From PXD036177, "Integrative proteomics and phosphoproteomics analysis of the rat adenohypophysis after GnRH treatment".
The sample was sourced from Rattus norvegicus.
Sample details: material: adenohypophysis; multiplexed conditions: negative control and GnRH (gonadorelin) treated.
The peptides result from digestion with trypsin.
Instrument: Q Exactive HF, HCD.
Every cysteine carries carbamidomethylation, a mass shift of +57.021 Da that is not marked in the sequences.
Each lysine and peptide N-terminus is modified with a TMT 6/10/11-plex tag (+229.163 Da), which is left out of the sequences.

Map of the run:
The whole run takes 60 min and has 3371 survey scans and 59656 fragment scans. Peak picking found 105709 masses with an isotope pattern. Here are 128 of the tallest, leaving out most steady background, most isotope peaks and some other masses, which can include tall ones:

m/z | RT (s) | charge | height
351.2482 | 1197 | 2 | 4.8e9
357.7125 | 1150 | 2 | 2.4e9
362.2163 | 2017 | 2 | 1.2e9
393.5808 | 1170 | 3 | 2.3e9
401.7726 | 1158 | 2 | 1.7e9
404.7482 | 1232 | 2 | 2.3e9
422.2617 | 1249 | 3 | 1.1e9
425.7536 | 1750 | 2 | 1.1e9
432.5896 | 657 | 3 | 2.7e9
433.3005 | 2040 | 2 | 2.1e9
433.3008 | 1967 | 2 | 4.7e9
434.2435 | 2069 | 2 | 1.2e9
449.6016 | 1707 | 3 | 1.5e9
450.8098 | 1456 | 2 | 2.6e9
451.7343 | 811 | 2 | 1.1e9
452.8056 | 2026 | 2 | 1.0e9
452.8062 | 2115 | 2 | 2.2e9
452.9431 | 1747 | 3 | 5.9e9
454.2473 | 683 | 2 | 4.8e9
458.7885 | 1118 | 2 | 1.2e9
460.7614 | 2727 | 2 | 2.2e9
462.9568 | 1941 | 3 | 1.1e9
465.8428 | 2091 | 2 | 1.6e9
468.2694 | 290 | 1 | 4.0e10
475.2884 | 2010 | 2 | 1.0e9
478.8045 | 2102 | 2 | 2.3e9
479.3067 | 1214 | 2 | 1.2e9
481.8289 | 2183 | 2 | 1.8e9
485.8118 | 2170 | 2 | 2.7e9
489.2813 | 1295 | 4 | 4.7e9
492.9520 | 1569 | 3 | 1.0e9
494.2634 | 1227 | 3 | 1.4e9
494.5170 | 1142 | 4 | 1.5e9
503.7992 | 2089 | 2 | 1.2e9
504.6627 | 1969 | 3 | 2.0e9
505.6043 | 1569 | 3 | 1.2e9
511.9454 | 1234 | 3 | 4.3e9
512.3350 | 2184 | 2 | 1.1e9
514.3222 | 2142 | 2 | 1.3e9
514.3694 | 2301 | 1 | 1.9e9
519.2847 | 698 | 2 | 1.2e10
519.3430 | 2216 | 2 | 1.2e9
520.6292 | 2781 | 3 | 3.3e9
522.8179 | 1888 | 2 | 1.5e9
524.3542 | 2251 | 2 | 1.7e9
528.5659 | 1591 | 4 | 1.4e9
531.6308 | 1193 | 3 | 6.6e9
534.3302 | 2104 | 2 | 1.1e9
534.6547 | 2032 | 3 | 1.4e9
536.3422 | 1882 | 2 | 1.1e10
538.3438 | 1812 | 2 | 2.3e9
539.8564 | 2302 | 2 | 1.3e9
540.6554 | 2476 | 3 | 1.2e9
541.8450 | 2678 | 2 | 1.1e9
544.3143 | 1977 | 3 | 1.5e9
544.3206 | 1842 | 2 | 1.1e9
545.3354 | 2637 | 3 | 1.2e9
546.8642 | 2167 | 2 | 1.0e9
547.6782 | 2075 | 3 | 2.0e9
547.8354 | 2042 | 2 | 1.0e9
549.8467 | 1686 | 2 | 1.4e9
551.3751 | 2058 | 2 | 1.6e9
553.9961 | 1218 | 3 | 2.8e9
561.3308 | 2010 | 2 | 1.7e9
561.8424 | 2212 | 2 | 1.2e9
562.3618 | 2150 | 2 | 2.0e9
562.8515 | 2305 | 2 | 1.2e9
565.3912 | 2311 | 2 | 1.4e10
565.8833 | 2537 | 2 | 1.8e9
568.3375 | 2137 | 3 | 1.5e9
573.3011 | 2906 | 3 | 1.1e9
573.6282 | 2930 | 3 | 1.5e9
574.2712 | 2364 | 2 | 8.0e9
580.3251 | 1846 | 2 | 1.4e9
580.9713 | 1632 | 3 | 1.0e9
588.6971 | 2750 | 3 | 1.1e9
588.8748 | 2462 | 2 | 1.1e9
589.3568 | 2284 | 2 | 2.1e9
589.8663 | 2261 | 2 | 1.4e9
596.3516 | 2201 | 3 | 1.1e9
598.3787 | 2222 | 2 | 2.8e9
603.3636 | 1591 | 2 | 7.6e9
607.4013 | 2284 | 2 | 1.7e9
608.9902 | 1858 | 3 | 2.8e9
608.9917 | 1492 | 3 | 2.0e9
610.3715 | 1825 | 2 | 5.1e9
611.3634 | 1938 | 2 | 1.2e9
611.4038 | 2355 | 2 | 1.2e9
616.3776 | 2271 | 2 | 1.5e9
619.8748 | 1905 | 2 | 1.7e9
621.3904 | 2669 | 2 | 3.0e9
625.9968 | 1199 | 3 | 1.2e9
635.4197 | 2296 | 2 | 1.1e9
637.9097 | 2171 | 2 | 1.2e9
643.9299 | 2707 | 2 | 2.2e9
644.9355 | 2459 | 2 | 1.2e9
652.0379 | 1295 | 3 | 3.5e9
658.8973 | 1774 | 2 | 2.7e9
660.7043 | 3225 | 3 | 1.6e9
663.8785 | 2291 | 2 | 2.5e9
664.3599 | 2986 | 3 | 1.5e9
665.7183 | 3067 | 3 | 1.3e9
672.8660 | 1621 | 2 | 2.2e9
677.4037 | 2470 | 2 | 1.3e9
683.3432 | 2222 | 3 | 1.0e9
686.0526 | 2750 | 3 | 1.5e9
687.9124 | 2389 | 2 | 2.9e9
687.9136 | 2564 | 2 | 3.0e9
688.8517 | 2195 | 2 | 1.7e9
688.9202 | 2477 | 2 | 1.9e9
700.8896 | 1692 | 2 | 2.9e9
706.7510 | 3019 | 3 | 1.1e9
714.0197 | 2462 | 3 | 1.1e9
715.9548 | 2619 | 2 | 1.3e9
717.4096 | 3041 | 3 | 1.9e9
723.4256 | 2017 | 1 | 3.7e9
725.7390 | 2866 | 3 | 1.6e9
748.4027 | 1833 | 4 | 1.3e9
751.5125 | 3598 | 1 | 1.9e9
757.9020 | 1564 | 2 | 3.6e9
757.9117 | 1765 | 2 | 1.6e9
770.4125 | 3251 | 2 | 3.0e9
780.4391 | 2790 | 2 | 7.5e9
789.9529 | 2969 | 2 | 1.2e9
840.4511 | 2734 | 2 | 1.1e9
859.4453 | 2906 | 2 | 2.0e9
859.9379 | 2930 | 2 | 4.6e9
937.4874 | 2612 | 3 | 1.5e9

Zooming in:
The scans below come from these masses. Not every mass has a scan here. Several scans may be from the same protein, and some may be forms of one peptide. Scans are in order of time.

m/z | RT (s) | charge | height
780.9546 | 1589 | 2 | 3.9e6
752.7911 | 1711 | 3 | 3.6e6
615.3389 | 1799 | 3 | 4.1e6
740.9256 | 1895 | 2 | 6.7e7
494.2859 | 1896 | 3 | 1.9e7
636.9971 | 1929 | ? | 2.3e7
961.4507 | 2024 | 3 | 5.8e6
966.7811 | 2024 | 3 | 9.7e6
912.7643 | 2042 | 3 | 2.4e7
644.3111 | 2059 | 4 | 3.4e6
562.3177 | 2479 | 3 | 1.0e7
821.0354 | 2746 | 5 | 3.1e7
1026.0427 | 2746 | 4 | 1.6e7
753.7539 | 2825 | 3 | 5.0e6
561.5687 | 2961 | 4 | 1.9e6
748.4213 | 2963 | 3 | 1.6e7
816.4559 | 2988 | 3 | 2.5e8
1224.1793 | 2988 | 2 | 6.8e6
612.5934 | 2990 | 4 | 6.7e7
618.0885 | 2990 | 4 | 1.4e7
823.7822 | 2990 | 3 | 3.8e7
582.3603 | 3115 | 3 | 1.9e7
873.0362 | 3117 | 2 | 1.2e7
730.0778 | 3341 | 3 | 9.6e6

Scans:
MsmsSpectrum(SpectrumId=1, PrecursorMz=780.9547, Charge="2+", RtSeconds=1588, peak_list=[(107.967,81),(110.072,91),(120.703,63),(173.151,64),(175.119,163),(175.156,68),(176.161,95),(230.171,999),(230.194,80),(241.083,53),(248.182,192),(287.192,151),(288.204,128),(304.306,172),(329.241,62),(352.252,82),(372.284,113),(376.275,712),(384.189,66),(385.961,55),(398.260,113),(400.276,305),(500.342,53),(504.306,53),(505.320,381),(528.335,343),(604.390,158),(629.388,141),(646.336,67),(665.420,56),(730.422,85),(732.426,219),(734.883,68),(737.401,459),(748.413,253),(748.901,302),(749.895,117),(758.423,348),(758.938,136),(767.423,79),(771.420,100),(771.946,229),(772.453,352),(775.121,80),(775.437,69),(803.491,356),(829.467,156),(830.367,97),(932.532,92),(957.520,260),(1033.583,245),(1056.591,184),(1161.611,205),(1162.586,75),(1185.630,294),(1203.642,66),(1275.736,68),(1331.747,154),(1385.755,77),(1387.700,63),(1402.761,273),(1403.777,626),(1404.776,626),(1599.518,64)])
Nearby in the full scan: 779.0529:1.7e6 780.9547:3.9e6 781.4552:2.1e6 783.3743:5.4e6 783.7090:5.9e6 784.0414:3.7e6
Fragment ions:
mz,ion
230.171,intact tag
287.192,b1
372.284,a2
376.275,y1
400.276,b2
500.342,a3
505.320,y2
528.335,b3
604.390,y3
629.388,b4
758.423,b5
771.946,p-H2O++
772.453,p-NH3++
803.491,y5
829.467,b6
932.532,y6
957.520,b7
1033.583,y7
1056.591,b8
1161.611,y8
1185.630,b9
Peptide: GLQTEAQVEK
Certainty: very high, 99%
Source protein: CTTNBP2 N-terminal like (Cttnbp2nl, A0ABK0LXY2)

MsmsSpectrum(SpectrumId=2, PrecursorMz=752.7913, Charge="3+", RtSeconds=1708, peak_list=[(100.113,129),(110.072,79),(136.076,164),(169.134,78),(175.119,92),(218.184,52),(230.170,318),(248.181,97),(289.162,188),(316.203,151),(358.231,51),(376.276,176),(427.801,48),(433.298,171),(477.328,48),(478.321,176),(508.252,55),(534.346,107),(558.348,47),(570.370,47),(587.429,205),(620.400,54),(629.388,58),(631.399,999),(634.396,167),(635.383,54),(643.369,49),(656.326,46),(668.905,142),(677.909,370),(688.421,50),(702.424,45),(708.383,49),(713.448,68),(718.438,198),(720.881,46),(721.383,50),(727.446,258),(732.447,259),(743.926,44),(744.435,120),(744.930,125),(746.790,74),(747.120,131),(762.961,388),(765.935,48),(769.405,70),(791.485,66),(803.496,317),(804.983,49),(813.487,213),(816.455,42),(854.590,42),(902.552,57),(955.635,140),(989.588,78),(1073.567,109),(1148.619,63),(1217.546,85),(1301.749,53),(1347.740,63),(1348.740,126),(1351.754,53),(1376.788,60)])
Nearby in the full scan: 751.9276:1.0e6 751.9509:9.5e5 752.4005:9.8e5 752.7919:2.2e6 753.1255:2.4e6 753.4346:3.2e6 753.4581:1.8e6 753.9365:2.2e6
Fragment ions:
mz,ion
230.170,intact tag
316.203,y4++
376.276,y1
427.801,b4++
477.328,y2
478.321,b5++
534.346,y3
570.370,b7++
587.429,b1
631.399,y4
634.396,b8++
668.905,b9-H2O++
677.909,b9++
718.438,b10-H2O++
727.446,b10++
732.447,y5
746.790,p-H2O+++
747.120,p-NH3+++
762.961,b11++
803.496,y6
804.983,b12-NH3++
813.487,b12++
854.590,b4
902.552,y7
955.635,b5
989.588,y8
Peptide: KPGLTPSQSVATPGTK
Certainty: very high, 99%
Source protein: CTTNBP2 N-terminal like (Cttnbp2nl, A0ABK0LXY2)

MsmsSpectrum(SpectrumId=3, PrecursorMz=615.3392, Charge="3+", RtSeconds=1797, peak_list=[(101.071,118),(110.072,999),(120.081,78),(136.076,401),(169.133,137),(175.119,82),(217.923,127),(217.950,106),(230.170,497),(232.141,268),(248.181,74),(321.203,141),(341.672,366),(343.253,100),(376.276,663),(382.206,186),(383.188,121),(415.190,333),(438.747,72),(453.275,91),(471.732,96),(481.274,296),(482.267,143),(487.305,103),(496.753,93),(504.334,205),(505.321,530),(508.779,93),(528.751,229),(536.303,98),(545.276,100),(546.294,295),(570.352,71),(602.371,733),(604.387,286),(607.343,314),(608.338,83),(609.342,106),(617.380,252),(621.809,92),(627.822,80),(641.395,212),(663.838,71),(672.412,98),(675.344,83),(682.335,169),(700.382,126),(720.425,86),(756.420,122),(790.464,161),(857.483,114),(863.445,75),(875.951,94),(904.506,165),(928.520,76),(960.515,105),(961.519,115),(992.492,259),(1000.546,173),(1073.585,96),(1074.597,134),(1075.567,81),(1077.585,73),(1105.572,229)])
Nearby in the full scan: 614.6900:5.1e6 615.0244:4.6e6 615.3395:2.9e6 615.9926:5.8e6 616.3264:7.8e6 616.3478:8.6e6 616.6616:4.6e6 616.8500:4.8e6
Fragment ions:
mz,ion
101.071,Imm-Q
110.072,Imm-H
136.076,Imm-Y
230.170,intact tag
343.253,b1
376.276,y1
487.305,y2-H2O
505.321,y2
602.371,y3
700.382,b5
863.445,b6
992.492,b7
1105.572,b8
Peptide: LGGQN[Deamidated]YELHPEK
Certainty: high, 85%
Close rivals: LGGQ[Deamidated]NYELHPEK (very low, 15%)
The peaks do not settle the modification site.
Source protein: Cathepsin D (Ctsd, P24268)

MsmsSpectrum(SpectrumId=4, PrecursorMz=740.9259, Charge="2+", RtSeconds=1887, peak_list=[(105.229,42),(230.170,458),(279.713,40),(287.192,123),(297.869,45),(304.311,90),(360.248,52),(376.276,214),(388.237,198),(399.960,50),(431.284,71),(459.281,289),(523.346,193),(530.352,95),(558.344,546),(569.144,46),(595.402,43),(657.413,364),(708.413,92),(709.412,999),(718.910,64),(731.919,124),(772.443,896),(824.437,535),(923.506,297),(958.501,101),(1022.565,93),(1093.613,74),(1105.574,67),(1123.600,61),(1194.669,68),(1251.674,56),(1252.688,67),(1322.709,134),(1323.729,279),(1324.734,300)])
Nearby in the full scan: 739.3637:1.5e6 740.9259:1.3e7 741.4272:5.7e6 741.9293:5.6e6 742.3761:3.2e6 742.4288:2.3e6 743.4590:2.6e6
Fragment ions:
mz,ion
230.170,intact tag
287.192,b1
360.248,a2
376.276,y1
388.237,b2
431.284,a3
459.281,b3
523.346,y2
530.352,a4
558.344,b4
657.413,b5
709.412,y4
731.919,p-H2O++
772.443,b6
824.437,y5
923.506,y6
958.501,b8
1022.565,y7
1093.613,y8
1105.574,b9
1194.669,y9
Peptide: GTAVVN[Deamidated]GEFK
Certainty: very high, 99%
Source protein: Thioredoxin-dependent peroxide reductase, mitochondrial (Prdx3, Q9Z0V6)

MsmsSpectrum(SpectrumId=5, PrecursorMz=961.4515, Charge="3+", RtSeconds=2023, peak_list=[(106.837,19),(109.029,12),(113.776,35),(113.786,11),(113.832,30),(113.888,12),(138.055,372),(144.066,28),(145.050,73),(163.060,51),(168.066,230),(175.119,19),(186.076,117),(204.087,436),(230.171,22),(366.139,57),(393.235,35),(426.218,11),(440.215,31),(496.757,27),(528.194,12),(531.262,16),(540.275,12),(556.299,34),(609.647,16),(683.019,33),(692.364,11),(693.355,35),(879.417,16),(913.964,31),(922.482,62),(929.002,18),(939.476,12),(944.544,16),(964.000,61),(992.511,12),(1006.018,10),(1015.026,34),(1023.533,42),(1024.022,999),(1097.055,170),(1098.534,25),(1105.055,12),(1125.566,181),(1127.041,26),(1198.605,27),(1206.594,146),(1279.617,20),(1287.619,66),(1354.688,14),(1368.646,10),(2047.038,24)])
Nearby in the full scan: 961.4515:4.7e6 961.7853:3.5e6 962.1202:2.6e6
Fragment ions:
mz,ion
138.055,ox HexNAc fragment
144.066,ox HexNAc fragment
168.066,ox HexNAc-2H2O
175.119,y1
186.076,ox HexNAc-H2O
204.087,ox HexNAc
230.171,intact tag
366.139,ox HexHexNAc
393.235,b1
440.215,b5++
496.757,b6++
528.194,ox Hex2HexNAc
531.262,b7-H2O++
540.275,b7++
556.299,b2
683.019,Y1+++
693.355,b3
879.417,b5
922.482,Y0++
992.511,b6
1024.022,Y1++
1097.055,Y1+Fuc++
1125.566,Y2++
1198.605,Y2+Fuc++
1206.594,Y3++
1287.619,Y4++
1368.646,Y5++
2047.038,Y1
Peptide: YYHGELSYLN[Glycan:HexNAc2Hex3Fuc1]VTR
Certainty: high, 90%
Source protein: Cathepsin D (Ctsd, P24268)

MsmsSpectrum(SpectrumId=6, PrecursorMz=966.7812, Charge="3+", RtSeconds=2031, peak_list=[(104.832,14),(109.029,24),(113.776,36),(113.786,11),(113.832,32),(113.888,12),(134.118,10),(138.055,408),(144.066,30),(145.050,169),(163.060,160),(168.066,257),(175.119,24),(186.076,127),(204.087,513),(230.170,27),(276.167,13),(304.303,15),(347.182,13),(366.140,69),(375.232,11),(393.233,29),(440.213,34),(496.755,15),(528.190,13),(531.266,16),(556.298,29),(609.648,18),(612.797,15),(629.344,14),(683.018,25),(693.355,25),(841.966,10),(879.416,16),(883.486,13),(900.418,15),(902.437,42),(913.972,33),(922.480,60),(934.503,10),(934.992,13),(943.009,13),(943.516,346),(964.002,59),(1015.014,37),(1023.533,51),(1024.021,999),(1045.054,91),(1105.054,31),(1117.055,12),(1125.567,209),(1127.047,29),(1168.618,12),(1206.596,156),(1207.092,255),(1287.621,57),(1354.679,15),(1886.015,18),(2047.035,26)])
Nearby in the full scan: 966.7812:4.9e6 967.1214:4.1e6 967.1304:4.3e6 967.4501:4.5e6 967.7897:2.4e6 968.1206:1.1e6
Fragment ions:
mz,ion
138.055,ox HexNAc fragment
144.066,ox HexNAc fragment
168.066,ox HexNAc-2H2O
175.119,y1
186.076,ox HexNAc-H2O
204.087,ox HexNAc
230.170,intact tag
276.167,y2
347.182,b3++
366.140,ox HexHexNAc
375.232,y3
393.233,b1
440.213,b5++
496.755,b6++
528.190,ox Hex2HexNAc
531.266,b7-H2O++
556.298,b2
612.797,b8-H2O++
683.018,Y1+++
693.355,b3
879.416,b5
922.480,Y0++
1024.021,Y1++
1125.567,Y2++
1206.596,Y3++
1207.092,Y3++ isotope
1287.621,Y4++
2047.035,Y1
Peptide: YYHGELSYLN[Glycan:HexNAc2Hex4]VTR
Certainty: high, 90%
Source protein: Cathepsin D (Ctsd, P24268)

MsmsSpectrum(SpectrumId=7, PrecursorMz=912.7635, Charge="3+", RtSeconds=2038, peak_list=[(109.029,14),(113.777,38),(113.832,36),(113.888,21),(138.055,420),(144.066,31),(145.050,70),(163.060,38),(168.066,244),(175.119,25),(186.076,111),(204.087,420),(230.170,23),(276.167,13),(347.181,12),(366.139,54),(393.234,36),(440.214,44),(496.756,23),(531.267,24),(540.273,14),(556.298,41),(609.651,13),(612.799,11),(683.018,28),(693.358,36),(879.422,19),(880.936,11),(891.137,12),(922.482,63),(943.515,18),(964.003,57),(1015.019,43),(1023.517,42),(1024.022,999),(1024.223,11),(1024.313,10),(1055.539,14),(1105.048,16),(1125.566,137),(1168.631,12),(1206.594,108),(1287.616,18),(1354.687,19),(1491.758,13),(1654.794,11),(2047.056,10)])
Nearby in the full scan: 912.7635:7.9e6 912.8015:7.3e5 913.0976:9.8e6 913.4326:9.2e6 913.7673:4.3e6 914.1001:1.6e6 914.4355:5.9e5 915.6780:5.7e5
Fragment ions:
mz,ion
138.055,ox HexNAc fragment
144.066,ox HexNAc fragment
168.066,ox HexNAc-2H2O
175.119,y1
186.076,ox HexNAc-H2O
204.087,ox HexNAc
230.170,intact tag
276.167,y2
347.181,b3++
366.139,ox HexHexNAc
393.234,b1
440.214,b5++
496.756,b6++
531.267,b7-H2O++
540.273,b7++
556.298,b2
612.799,b8-H2O++
683.018,Y1+++
693.358,b3
879.422,b5
922.482,Y0++
1024.022,Y1++
1125.566,Y2++
1206.594,Y3++
1287.616,Y4++
Peptide: YYHGELSYLN[Glycan:HexNAc2Hex3]VTR
Certainty: high, 90%
Source protein: Cathepsin D (Ctsd, P24268)

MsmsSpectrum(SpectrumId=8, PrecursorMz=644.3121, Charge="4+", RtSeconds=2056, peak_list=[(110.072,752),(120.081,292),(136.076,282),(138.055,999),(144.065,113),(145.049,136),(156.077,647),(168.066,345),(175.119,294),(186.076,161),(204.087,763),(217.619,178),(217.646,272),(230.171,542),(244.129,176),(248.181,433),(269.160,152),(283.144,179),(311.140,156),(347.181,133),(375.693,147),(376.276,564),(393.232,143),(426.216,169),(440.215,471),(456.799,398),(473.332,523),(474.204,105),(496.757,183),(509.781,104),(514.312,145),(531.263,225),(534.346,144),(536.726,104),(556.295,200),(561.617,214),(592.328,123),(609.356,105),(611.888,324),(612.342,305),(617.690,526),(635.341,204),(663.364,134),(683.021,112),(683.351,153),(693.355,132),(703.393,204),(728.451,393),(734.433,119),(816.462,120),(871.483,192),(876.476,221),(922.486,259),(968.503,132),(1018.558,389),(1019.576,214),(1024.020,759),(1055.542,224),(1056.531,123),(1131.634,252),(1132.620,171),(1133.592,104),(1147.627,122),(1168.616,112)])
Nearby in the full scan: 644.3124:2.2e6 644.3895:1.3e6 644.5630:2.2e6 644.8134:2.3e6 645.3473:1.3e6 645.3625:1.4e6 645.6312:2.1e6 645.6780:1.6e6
Fragment ions:
mz,ion
110.072,Imm-H
136.076,Imm-Y
138.055,ox HexNAc fragment
144.065,ox HexNAc fragment
168.066,ox HexNAc-2H2O
175.119,y1
186.076,ox HexNAc-H2O
204.087,ox HexNAc
230.171,intact tag
347.181,b3++
375.693,b4++
393.232,b1
440.215,b5++
496.757,b6++
531.263,b7-H2O++
556.295,b2
683.021,Y1+++
683.351,Y1+++ isotope
693.355,b3
922.486,Y0++
1024.020,Y1++
1133.592,y10-H2O
Peptide: YYHGELSYLN[Glycan:HexNAc2Hex2]VTR
Certainty: high, 90%
Source protein: Cathepsin D (Ctsd, P24268)

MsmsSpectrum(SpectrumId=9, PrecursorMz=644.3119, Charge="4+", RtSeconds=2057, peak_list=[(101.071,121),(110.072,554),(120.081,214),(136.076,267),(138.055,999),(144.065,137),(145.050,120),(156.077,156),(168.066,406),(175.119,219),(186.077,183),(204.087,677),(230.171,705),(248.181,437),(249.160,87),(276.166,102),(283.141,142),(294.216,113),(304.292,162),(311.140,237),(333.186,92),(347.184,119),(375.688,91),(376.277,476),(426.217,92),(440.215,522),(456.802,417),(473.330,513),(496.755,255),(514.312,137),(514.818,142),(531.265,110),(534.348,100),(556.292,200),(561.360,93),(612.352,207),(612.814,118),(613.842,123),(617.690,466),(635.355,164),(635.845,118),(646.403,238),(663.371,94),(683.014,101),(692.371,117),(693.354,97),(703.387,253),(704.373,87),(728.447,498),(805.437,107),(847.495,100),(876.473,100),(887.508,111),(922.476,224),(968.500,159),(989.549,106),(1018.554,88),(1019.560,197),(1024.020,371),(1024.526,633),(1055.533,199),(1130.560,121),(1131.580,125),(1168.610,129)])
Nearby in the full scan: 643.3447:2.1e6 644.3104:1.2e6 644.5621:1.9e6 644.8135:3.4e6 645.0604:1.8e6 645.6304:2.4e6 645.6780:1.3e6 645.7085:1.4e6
Fragment ions:
mz,ion
110.072,Imm-H
136.076,Imm-Y
138.055,ox HexNAc fragment
144.065,ox HexNAc fragment
168.066,ox HexNAc-2H2O
175.119,y1
186.077,ox HexNAc-H2O
204.087,ox HexNAc
230.171,intact tag
276.166,y2
347.184,b3++
375.688,b4++
440.215,b5++
496.755,b6++
531.265,b7-H2O++
556.292,b2
683.014,Y1+++
693.354,b3
922.476,Y0++
1024.020,Y1++
1024.526,Y1++ isotope
Peptide: YYHGELSYLN[Glycan:HexNAc2Hex2]VTR
Certainty: high, 90%
Source protein: Cathepsin D (Ctsd, P24268)

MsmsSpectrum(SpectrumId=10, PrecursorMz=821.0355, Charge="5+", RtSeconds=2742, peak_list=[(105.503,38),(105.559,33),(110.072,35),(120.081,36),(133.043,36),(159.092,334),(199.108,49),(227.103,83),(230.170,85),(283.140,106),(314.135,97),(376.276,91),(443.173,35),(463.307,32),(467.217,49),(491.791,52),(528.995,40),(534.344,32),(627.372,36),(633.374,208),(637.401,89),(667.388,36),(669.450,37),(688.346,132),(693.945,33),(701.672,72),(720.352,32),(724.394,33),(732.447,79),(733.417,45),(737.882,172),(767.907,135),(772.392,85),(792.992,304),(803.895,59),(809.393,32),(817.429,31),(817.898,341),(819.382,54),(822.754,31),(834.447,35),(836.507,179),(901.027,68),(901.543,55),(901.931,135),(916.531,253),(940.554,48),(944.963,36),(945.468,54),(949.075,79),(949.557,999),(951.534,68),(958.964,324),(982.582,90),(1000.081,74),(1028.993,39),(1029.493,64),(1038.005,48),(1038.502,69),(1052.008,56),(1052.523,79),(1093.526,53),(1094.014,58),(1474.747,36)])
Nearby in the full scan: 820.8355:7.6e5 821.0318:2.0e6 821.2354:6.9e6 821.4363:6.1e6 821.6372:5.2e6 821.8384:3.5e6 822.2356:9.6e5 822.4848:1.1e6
Fragment ions:
mz,ion
110.072,Imm-H
120.081,Imm-F
133.043,Imm-C(cam)
159.092,Imm-W
199.108,internal-TP
227.103,internal-PE
230.170,intact tag
283.140,internal-PAN
314.135,internal-PES
376.276,y1
443.173,internal-CPAN
463.307,y2
528.995,y11+++
534.344,y3
633.374,y14+++
637.401,y8++
669.450,internal-PTIK
688.346,b10++
693.945,y9++
732.447,y5
737.882,b11++
792.992,y11++
809.393,b12-NH3++
817.429,p-H2O^5
817.898,b12++
836.507,y12++
901.027,y13++
901.931,b14++
916.531,y7
940.554,y14-H2O++
949.557,y14++
958.964,b15++
1000.081,y15++
1052.008,b16++
1093.526,b17-H2O++
1094.014,b17-NH3++
1474.747,b11
Peptide: AFQFVETHGEVCPANWTPESPTIKPSPTASK
Certainty: very high, 99%
Source protein: Thioredoxin-dependent peroxide reductase, mitochondrial (Prdx3, Q9Z0V6)

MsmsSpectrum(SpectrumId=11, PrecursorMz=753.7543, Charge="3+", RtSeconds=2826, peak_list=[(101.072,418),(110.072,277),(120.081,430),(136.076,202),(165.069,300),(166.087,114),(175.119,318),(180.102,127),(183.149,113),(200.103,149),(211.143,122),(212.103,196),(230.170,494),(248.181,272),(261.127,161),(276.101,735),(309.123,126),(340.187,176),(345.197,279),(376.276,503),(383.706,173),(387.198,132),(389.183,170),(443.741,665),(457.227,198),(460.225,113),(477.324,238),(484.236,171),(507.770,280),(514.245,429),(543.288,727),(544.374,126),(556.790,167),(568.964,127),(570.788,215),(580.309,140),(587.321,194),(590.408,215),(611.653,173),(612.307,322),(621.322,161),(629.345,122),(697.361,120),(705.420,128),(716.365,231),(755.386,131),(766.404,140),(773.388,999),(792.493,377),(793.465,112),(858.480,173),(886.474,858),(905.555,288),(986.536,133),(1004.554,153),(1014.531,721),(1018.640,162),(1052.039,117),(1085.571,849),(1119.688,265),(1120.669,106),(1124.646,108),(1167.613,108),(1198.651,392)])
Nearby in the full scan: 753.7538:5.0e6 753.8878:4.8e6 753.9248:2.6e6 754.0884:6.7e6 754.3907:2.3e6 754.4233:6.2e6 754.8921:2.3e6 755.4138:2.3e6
Fragment ions:
mz,ion
110.072,Imm-H
230.170,intact tag
345.197,b1
376.276,y1
383.706,b6++
457.227,b7++
477.324,y2
514.245,b8++
570.788,b9++
590.408,y3
612.307,b10-H2O++
629.345,b5
766.404,b6
905.555,y6
1018.640,y7
1119.688,y8
Peptide: N[Deamidated]GGLGHM[Oxidation]NITLLSDLTK
Certainty: very high, 98%
Source protein: Thioredoxin-dependent peroxide reductase, mitochondrial (Prdx3, Q9Z0V6)

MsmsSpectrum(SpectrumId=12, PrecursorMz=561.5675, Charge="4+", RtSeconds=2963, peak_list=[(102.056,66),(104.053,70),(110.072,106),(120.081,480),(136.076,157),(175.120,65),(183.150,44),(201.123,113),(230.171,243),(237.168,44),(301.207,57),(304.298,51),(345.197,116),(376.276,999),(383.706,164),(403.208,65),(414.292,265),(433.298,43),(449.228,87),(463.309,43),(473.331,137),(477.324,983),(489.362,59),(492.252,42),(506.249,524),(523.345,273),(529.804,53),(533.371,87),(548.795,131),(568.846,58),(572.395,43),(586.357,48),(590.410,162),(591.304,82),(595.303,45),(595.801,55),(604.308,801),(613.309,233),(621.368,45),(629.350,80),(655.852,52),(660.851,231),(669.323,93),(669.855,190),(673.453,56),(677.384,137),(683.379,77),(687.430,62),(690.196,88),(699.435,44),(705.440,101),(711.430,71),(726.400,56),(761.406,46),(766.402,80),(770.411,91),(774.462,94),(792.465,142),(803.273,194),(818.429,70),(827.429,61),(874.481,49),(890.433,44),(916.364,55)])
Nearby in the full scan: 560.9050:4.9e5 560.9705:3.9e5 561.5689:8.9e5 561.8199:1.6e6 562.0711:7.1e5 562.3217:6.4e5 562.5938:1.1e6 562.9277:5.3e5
Compared with scan 11, the neutral mass is about 16.00 Da lighter. The peaks in common include that scan's b1, b5, b6, b6++, y1, y2 and y3. Moved by the same mass, divided by the ion's charge: that scan's b7++ to 449.228, b8++ to 506.249.
Fragment ions:
mz,ion
104.053,Imm-M
110.072,Imm-H
201.123,internal-LS
230.171,intact tag
345.197,b1
376.276,y1
383.706,b6++
449.228,b7++
477.324,y2
506.249,b8++
572.395,y3-H2O
590.410,y3
604.308,b10-H2O++
613.309,b10++
629.350,b5
660.851,b11-H2O++
669.855,b11++
687.430,y4-H2O
705.440,y4
726.400,b12++
761.406,b13-NH3++
766.402,b6
774.462,y5-H2O
792.465,y5
818.429,b14-H2O++
827.429,b14++
Peptide: N[Deamidated]GGLGHMNITLLSDLTK
Certainty: very high, 98%
Source protein: Thioredoxin-dependent peroxide reductase, mitochondrial (Prdx3, Q9Z0V6)

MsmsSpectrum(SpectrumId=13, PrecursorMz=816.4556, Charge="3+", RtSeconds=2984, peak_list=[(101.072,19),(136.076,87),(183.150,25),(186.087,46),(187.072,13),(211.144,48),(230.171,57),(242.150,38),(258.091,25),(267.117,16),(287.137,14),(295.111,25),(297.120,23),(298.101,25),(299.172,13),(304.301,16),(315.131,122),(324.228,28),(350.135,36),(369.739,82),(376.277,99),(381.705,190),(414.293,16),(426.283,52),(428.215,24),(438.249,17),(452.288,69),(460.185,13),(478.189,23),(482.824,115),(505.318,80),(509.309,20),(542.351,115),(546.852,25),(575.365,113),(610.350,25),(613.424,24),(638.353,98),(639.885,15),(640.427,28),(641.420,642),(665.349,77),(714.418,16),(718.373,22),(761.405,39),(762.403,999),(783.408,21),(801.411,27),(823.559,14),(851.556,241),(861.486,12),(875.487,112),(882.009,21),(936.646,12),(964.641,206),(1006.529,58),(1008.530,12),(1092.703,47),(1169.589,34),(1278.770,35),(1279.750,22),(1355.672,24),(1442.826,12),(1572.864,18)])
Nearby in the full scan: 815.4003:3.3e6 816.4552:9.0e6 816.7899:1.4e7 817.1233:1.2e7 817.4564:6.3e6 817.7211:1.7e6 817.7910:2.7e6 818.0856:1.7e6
Fragment ions:
mz,ion
101.072,Imm-Q
136.076,Imm-Y
183.150,internal-PL-CO
186.087,internal-QG
187.072,internal-GE
211.144,internal-PL
230.171,intact tag
242.150,internal-IQ
258.091,internal-PC
267.117,internal-YM-CO
295.111,internal-YM
297.120,internal-QGE-H2O
299.172,internal-IQG
315.131,internal-QGE
324.228,internal-PLI
350.135,internal-GEY
376.277,y1
381.705,y4++
414.293,b2
428.215,internal-IQGE
438.249,y5++
452.288,internal-PLIQ
505.318,y2
509.309,internal-PLIQG
542.351,b4
613.424,a5
638.353,internal-PLIQGE
641.420,b5
665.349,y3
762.403,y4
823.559,a7
851.556,b7
875.487,y5
936.646,a8
964.641,b8
1006.529,y6
1008.530,y16-H2O++
1092.703,b9
1169.589,y7
1278.770,b11
1355.672,y9
1572.864,b13
Peptide: AIGAVPLIQGEYMIPCEK
Certainty: very high, 99%
Source protein: Cathepsin D (Ctsd, P24268)

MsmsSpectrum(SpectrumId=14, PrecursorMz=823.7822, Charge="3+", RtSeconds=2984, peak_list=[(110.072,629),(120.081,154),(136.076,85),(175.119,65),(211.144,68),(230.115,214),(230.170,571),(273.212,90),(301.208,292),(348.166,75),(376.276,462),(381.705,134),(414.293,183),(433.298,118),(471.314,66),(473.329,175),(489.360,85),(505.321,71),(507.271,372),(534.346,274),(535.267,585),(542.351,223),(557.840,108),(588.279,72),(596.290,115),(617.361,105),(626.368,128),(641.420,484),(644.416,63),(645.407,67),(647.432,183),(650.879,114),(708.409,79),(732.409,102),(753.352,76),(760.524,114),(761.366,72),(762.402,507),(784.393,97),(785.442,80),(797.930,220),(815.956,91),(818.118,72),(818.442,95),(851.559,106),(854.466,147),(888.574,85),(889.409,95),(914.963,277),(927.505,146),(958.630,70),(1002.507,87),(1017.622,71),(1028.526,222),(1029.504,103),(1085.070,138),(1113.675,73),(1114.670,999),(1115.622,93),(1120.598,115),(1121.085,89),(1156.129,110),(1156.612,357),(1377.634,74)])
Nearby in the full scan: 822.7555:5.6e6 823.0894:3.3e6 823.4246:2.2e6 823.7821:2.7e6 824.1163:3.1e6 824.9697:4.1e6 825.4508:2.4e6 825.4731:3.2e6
Compared with scan 13, the neutral mass is about 21.98 Da heavier. Shared peaks include that scan's b2, b4, b5, b7, y1, y2, y4 and y4++. Moved by the same mass: that scan's y9 to 1377.634.
Fragment ions:
mz,ion
136.076,Imm-Y
230.170,intact tag
273.212,a1
301.208,b1
376.276,y1
381.705,y4++
414.293,b2
471.314,b3
505.321,y2
542.351,b4
641.420,b5
753.352,y10++
762.402,y4
851.559,b7
914.963,y13++
1028.526,y16++
1085.070,y17++
1377.634,y9
Peptide: AIGAVPLIQGEYMIPCEK and a sodium ion in place of a proton (+21.982 Da), position not fixed by the fragments
Certainty: high, 90%
Source protein: Cathepsin D (Ctsd, P24268)

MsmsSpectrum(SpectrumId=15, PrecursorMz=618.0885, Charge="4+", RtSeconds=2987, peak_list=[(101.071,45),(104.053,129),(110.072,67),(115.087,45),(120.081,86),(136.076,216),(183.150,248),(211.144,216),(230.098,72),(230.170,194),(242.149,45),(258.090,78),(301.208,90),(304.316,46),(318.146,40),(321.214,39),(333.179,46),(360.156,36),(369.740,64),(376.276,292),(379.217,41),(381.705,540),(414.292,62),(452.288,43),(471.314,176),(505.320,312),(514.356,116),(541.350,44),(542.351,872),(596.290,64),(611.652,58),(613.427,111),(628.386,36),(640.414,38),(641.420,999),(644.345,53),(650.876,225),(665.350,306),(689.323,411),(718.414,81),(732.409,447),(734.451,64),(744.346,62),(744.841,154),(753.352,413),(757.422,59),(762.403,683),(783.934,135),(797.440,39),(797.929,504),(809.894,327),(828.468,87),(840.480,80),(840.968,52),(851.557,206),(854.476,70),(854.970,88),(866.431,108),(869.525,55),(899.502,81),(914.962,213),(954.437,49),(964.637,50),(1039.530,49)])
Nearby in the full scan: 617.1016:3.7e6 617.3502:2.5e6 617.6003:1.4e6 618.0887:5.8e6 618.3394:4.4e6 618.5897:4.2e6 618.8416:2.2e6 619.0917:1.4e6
Same neutral mass as scan 14, in a different charge state and at about the same time. The peaks in common include scan 14's b5, b7, y1, y2, y4, y4++, y10++ and y13++.
Fragment ions:
mz,ion
101.071,Imm-Q
104.053,Imm-M
136.076,Imm-Y
183.150,internal-PL-CO
211.144,internal-PL
230.098,internal-PC-CO
230.170,intact tag
242.149,internal-IQ
258.090,internal-PC
301.208,b1
333.179,y3++
376.276,y1
381.705,y4++
414.292,b2
452.288,internal-PLIQ
471.314,b3
505.320,y2
514.356,a4
542.351,b4
613.427,a5
641.420,b5
665.350,y3
689.323,y9++
744.346,y10-H2O++
744.841,y10-NH3++
753.352,y10++
762.403,y4
809.894,y11++
851.557,b7
866.431,y12++
914.962,y13++
964.637,b8
Peptide: AIGAVPLIQGEYMIPCEK + a sodium ion in place of a proton (+21.982 Da) (site open)
Certainty: high, 90%
Source protein: Cathepsin D (Ctsd, P24268)

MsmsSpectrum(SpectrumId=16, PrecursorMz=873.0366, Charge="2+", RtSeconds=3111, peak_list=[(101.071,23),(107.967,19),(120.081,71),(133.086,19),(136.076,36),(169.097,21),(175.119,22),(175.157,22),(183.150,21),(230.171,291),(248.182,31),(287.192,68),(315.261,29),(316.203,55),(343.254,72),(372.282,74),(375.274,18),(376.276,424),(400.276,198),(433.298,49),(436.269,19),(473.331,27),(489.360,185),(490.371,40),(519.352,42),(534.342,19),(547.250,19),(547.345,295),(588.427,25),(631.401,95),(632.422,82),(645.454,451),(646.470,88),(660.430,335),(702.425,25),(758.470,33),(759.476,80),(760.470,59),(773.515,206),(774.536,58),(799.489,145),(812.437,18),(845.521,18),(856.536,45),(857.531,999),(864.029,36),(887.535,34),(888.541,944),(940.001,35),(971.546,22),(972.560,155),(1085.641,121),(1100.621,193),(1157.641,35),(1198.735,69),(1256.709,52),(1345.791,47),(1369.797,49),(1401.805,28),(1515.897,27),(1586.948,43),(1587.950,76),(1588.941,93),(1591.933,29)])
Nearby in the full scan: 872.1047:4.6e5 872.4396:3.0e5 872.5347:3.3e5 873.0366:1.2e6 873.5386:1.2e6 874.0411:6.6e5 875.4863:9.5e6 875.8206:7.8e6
Fragment ions:
mz,ion
120.081,Imm-F
230.171,intact tag
287.192,b1
372.282,a2
376.276,y1
400.276,b2
489.360,y2
519.352,a3
547.345,b3
588.427,y3
645.454,y4
660.430,b4
773.515,b5
857.531,y6
864.029,p-H2O++
888.541,b6
972.560,y7
1085.641,y8
1100.621,b8
1157.641,b9
1198.735,y9
1256.709,b10
1345.791,y10
1369.797,b11
Peptide: GLFIIDPN[Deamidated]GVIK
Certainty: very high, 99%
Source protein: Thioredoxin-dependent peroxide reductase, mitochondrial (Prdx3, Q9Z0V6)

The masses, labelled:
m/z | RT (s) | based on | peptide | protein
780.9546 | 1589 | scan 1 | GLQTEAQVEK | Cttnbp2nl
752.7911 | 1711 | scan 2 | KPGLTPSQSVATPGTK | Cttnbp2nl
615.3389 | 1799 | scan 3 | LGGQN[Deamidated]YELHPEK (site uncertain) | Ctsd
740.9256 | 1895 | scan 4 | GTAVVN[Deamidated]GEFK | Prdx3
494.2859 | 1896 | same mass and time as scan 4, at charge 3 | GTAVVN[Deamidated]GEFK | Prdx3
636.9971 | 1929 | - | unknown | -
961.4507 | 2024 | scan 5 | YYHGELSYLN[Glycan:HexNAc2Hex3Fuc1]VTR | Ctsd
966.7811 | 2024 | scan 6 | YYHGELSYLN[Glycan:HexNAc2Hex4]VTR | Ctsd
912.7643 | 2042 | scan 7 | YYHGELSYLN[Glycan:HexNAc2Hex3]VTR | Ctsd
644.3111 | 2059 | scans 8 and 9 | YYHGELSYLN[Glycan:HexNAc2Hex2]VTR | Ctsd
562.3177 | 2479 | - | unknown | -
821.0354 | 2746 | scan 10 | AFQFVETHGEVCPANWTPESPTIKPSPTASK | Prdx3
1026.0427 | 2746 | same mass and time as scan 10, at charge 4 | AFQFVETHGEVCPANWTPESPTIKPSPTASK | Prdx3
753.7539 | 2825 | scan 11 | N[Deamidated]GGLGHM[Oxidation]NITLLSDLTK | Prdx3
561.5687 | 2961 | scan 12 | N[Deamidated]GGLGHMNITLLSDLTK | Prdx3
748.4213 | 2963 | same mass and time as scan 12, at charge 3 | N[Deamidated]GGLGHMNITLLSDLTK | Prdx3
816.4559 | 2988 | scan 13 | AIGAVPLIQGEYMIPCEK | Ctsd
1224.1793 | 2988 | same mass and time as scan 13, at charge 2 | AIGAVPLIQGEYMIPCEK | Ctsd
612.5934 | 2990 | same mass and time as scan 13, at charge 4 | AIGAVPLIQGEYMIPCEK | Ctsd
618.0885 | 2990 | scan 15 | AIGAVPLIQGEYMIPCEK with a sodium ion in place of a proton (+21.982 Da) (unlocalised) | Ctsd
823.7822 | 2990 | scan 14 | AIGAVPLIQGEYMIPCEK with a sodium ion in place of a proton (+21.982 Da); the site is not settled | Ctsd
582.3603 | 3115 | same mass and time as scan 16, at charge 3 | GLFIIDPN[Deamidated]GVIK | Prdx3
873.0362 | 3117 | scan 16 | GLFIIDPN[Deamidated]GVIK | Prdx3
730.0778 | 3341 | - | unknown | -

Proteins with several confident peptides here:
- Scans 1 and 2: 2 peptides of CTTNBP2 N-terminal like (Cttnbp2nl, A0ABK0LXY2). These scans cover residues 266-275 and 623-638 of its 676 residues.
- Scans 3, 5, 6, 7, 8, 9, 13, 14 and 15: 3 peptides of Cathepsin D (Ctsd, P24268). These scans cover residues 249-261, 309-326 and 337-348 of its 407 residues.
- Scans 4, 10, 11, 12 and 16: 4 peptides of Thioredoxin-dependent peroxide reductase, mitochondrial (Prdx3, Q9Z0V6). These scans cover residues 75-84, 151-167, 186-197 and 219-249 of its 257 residues.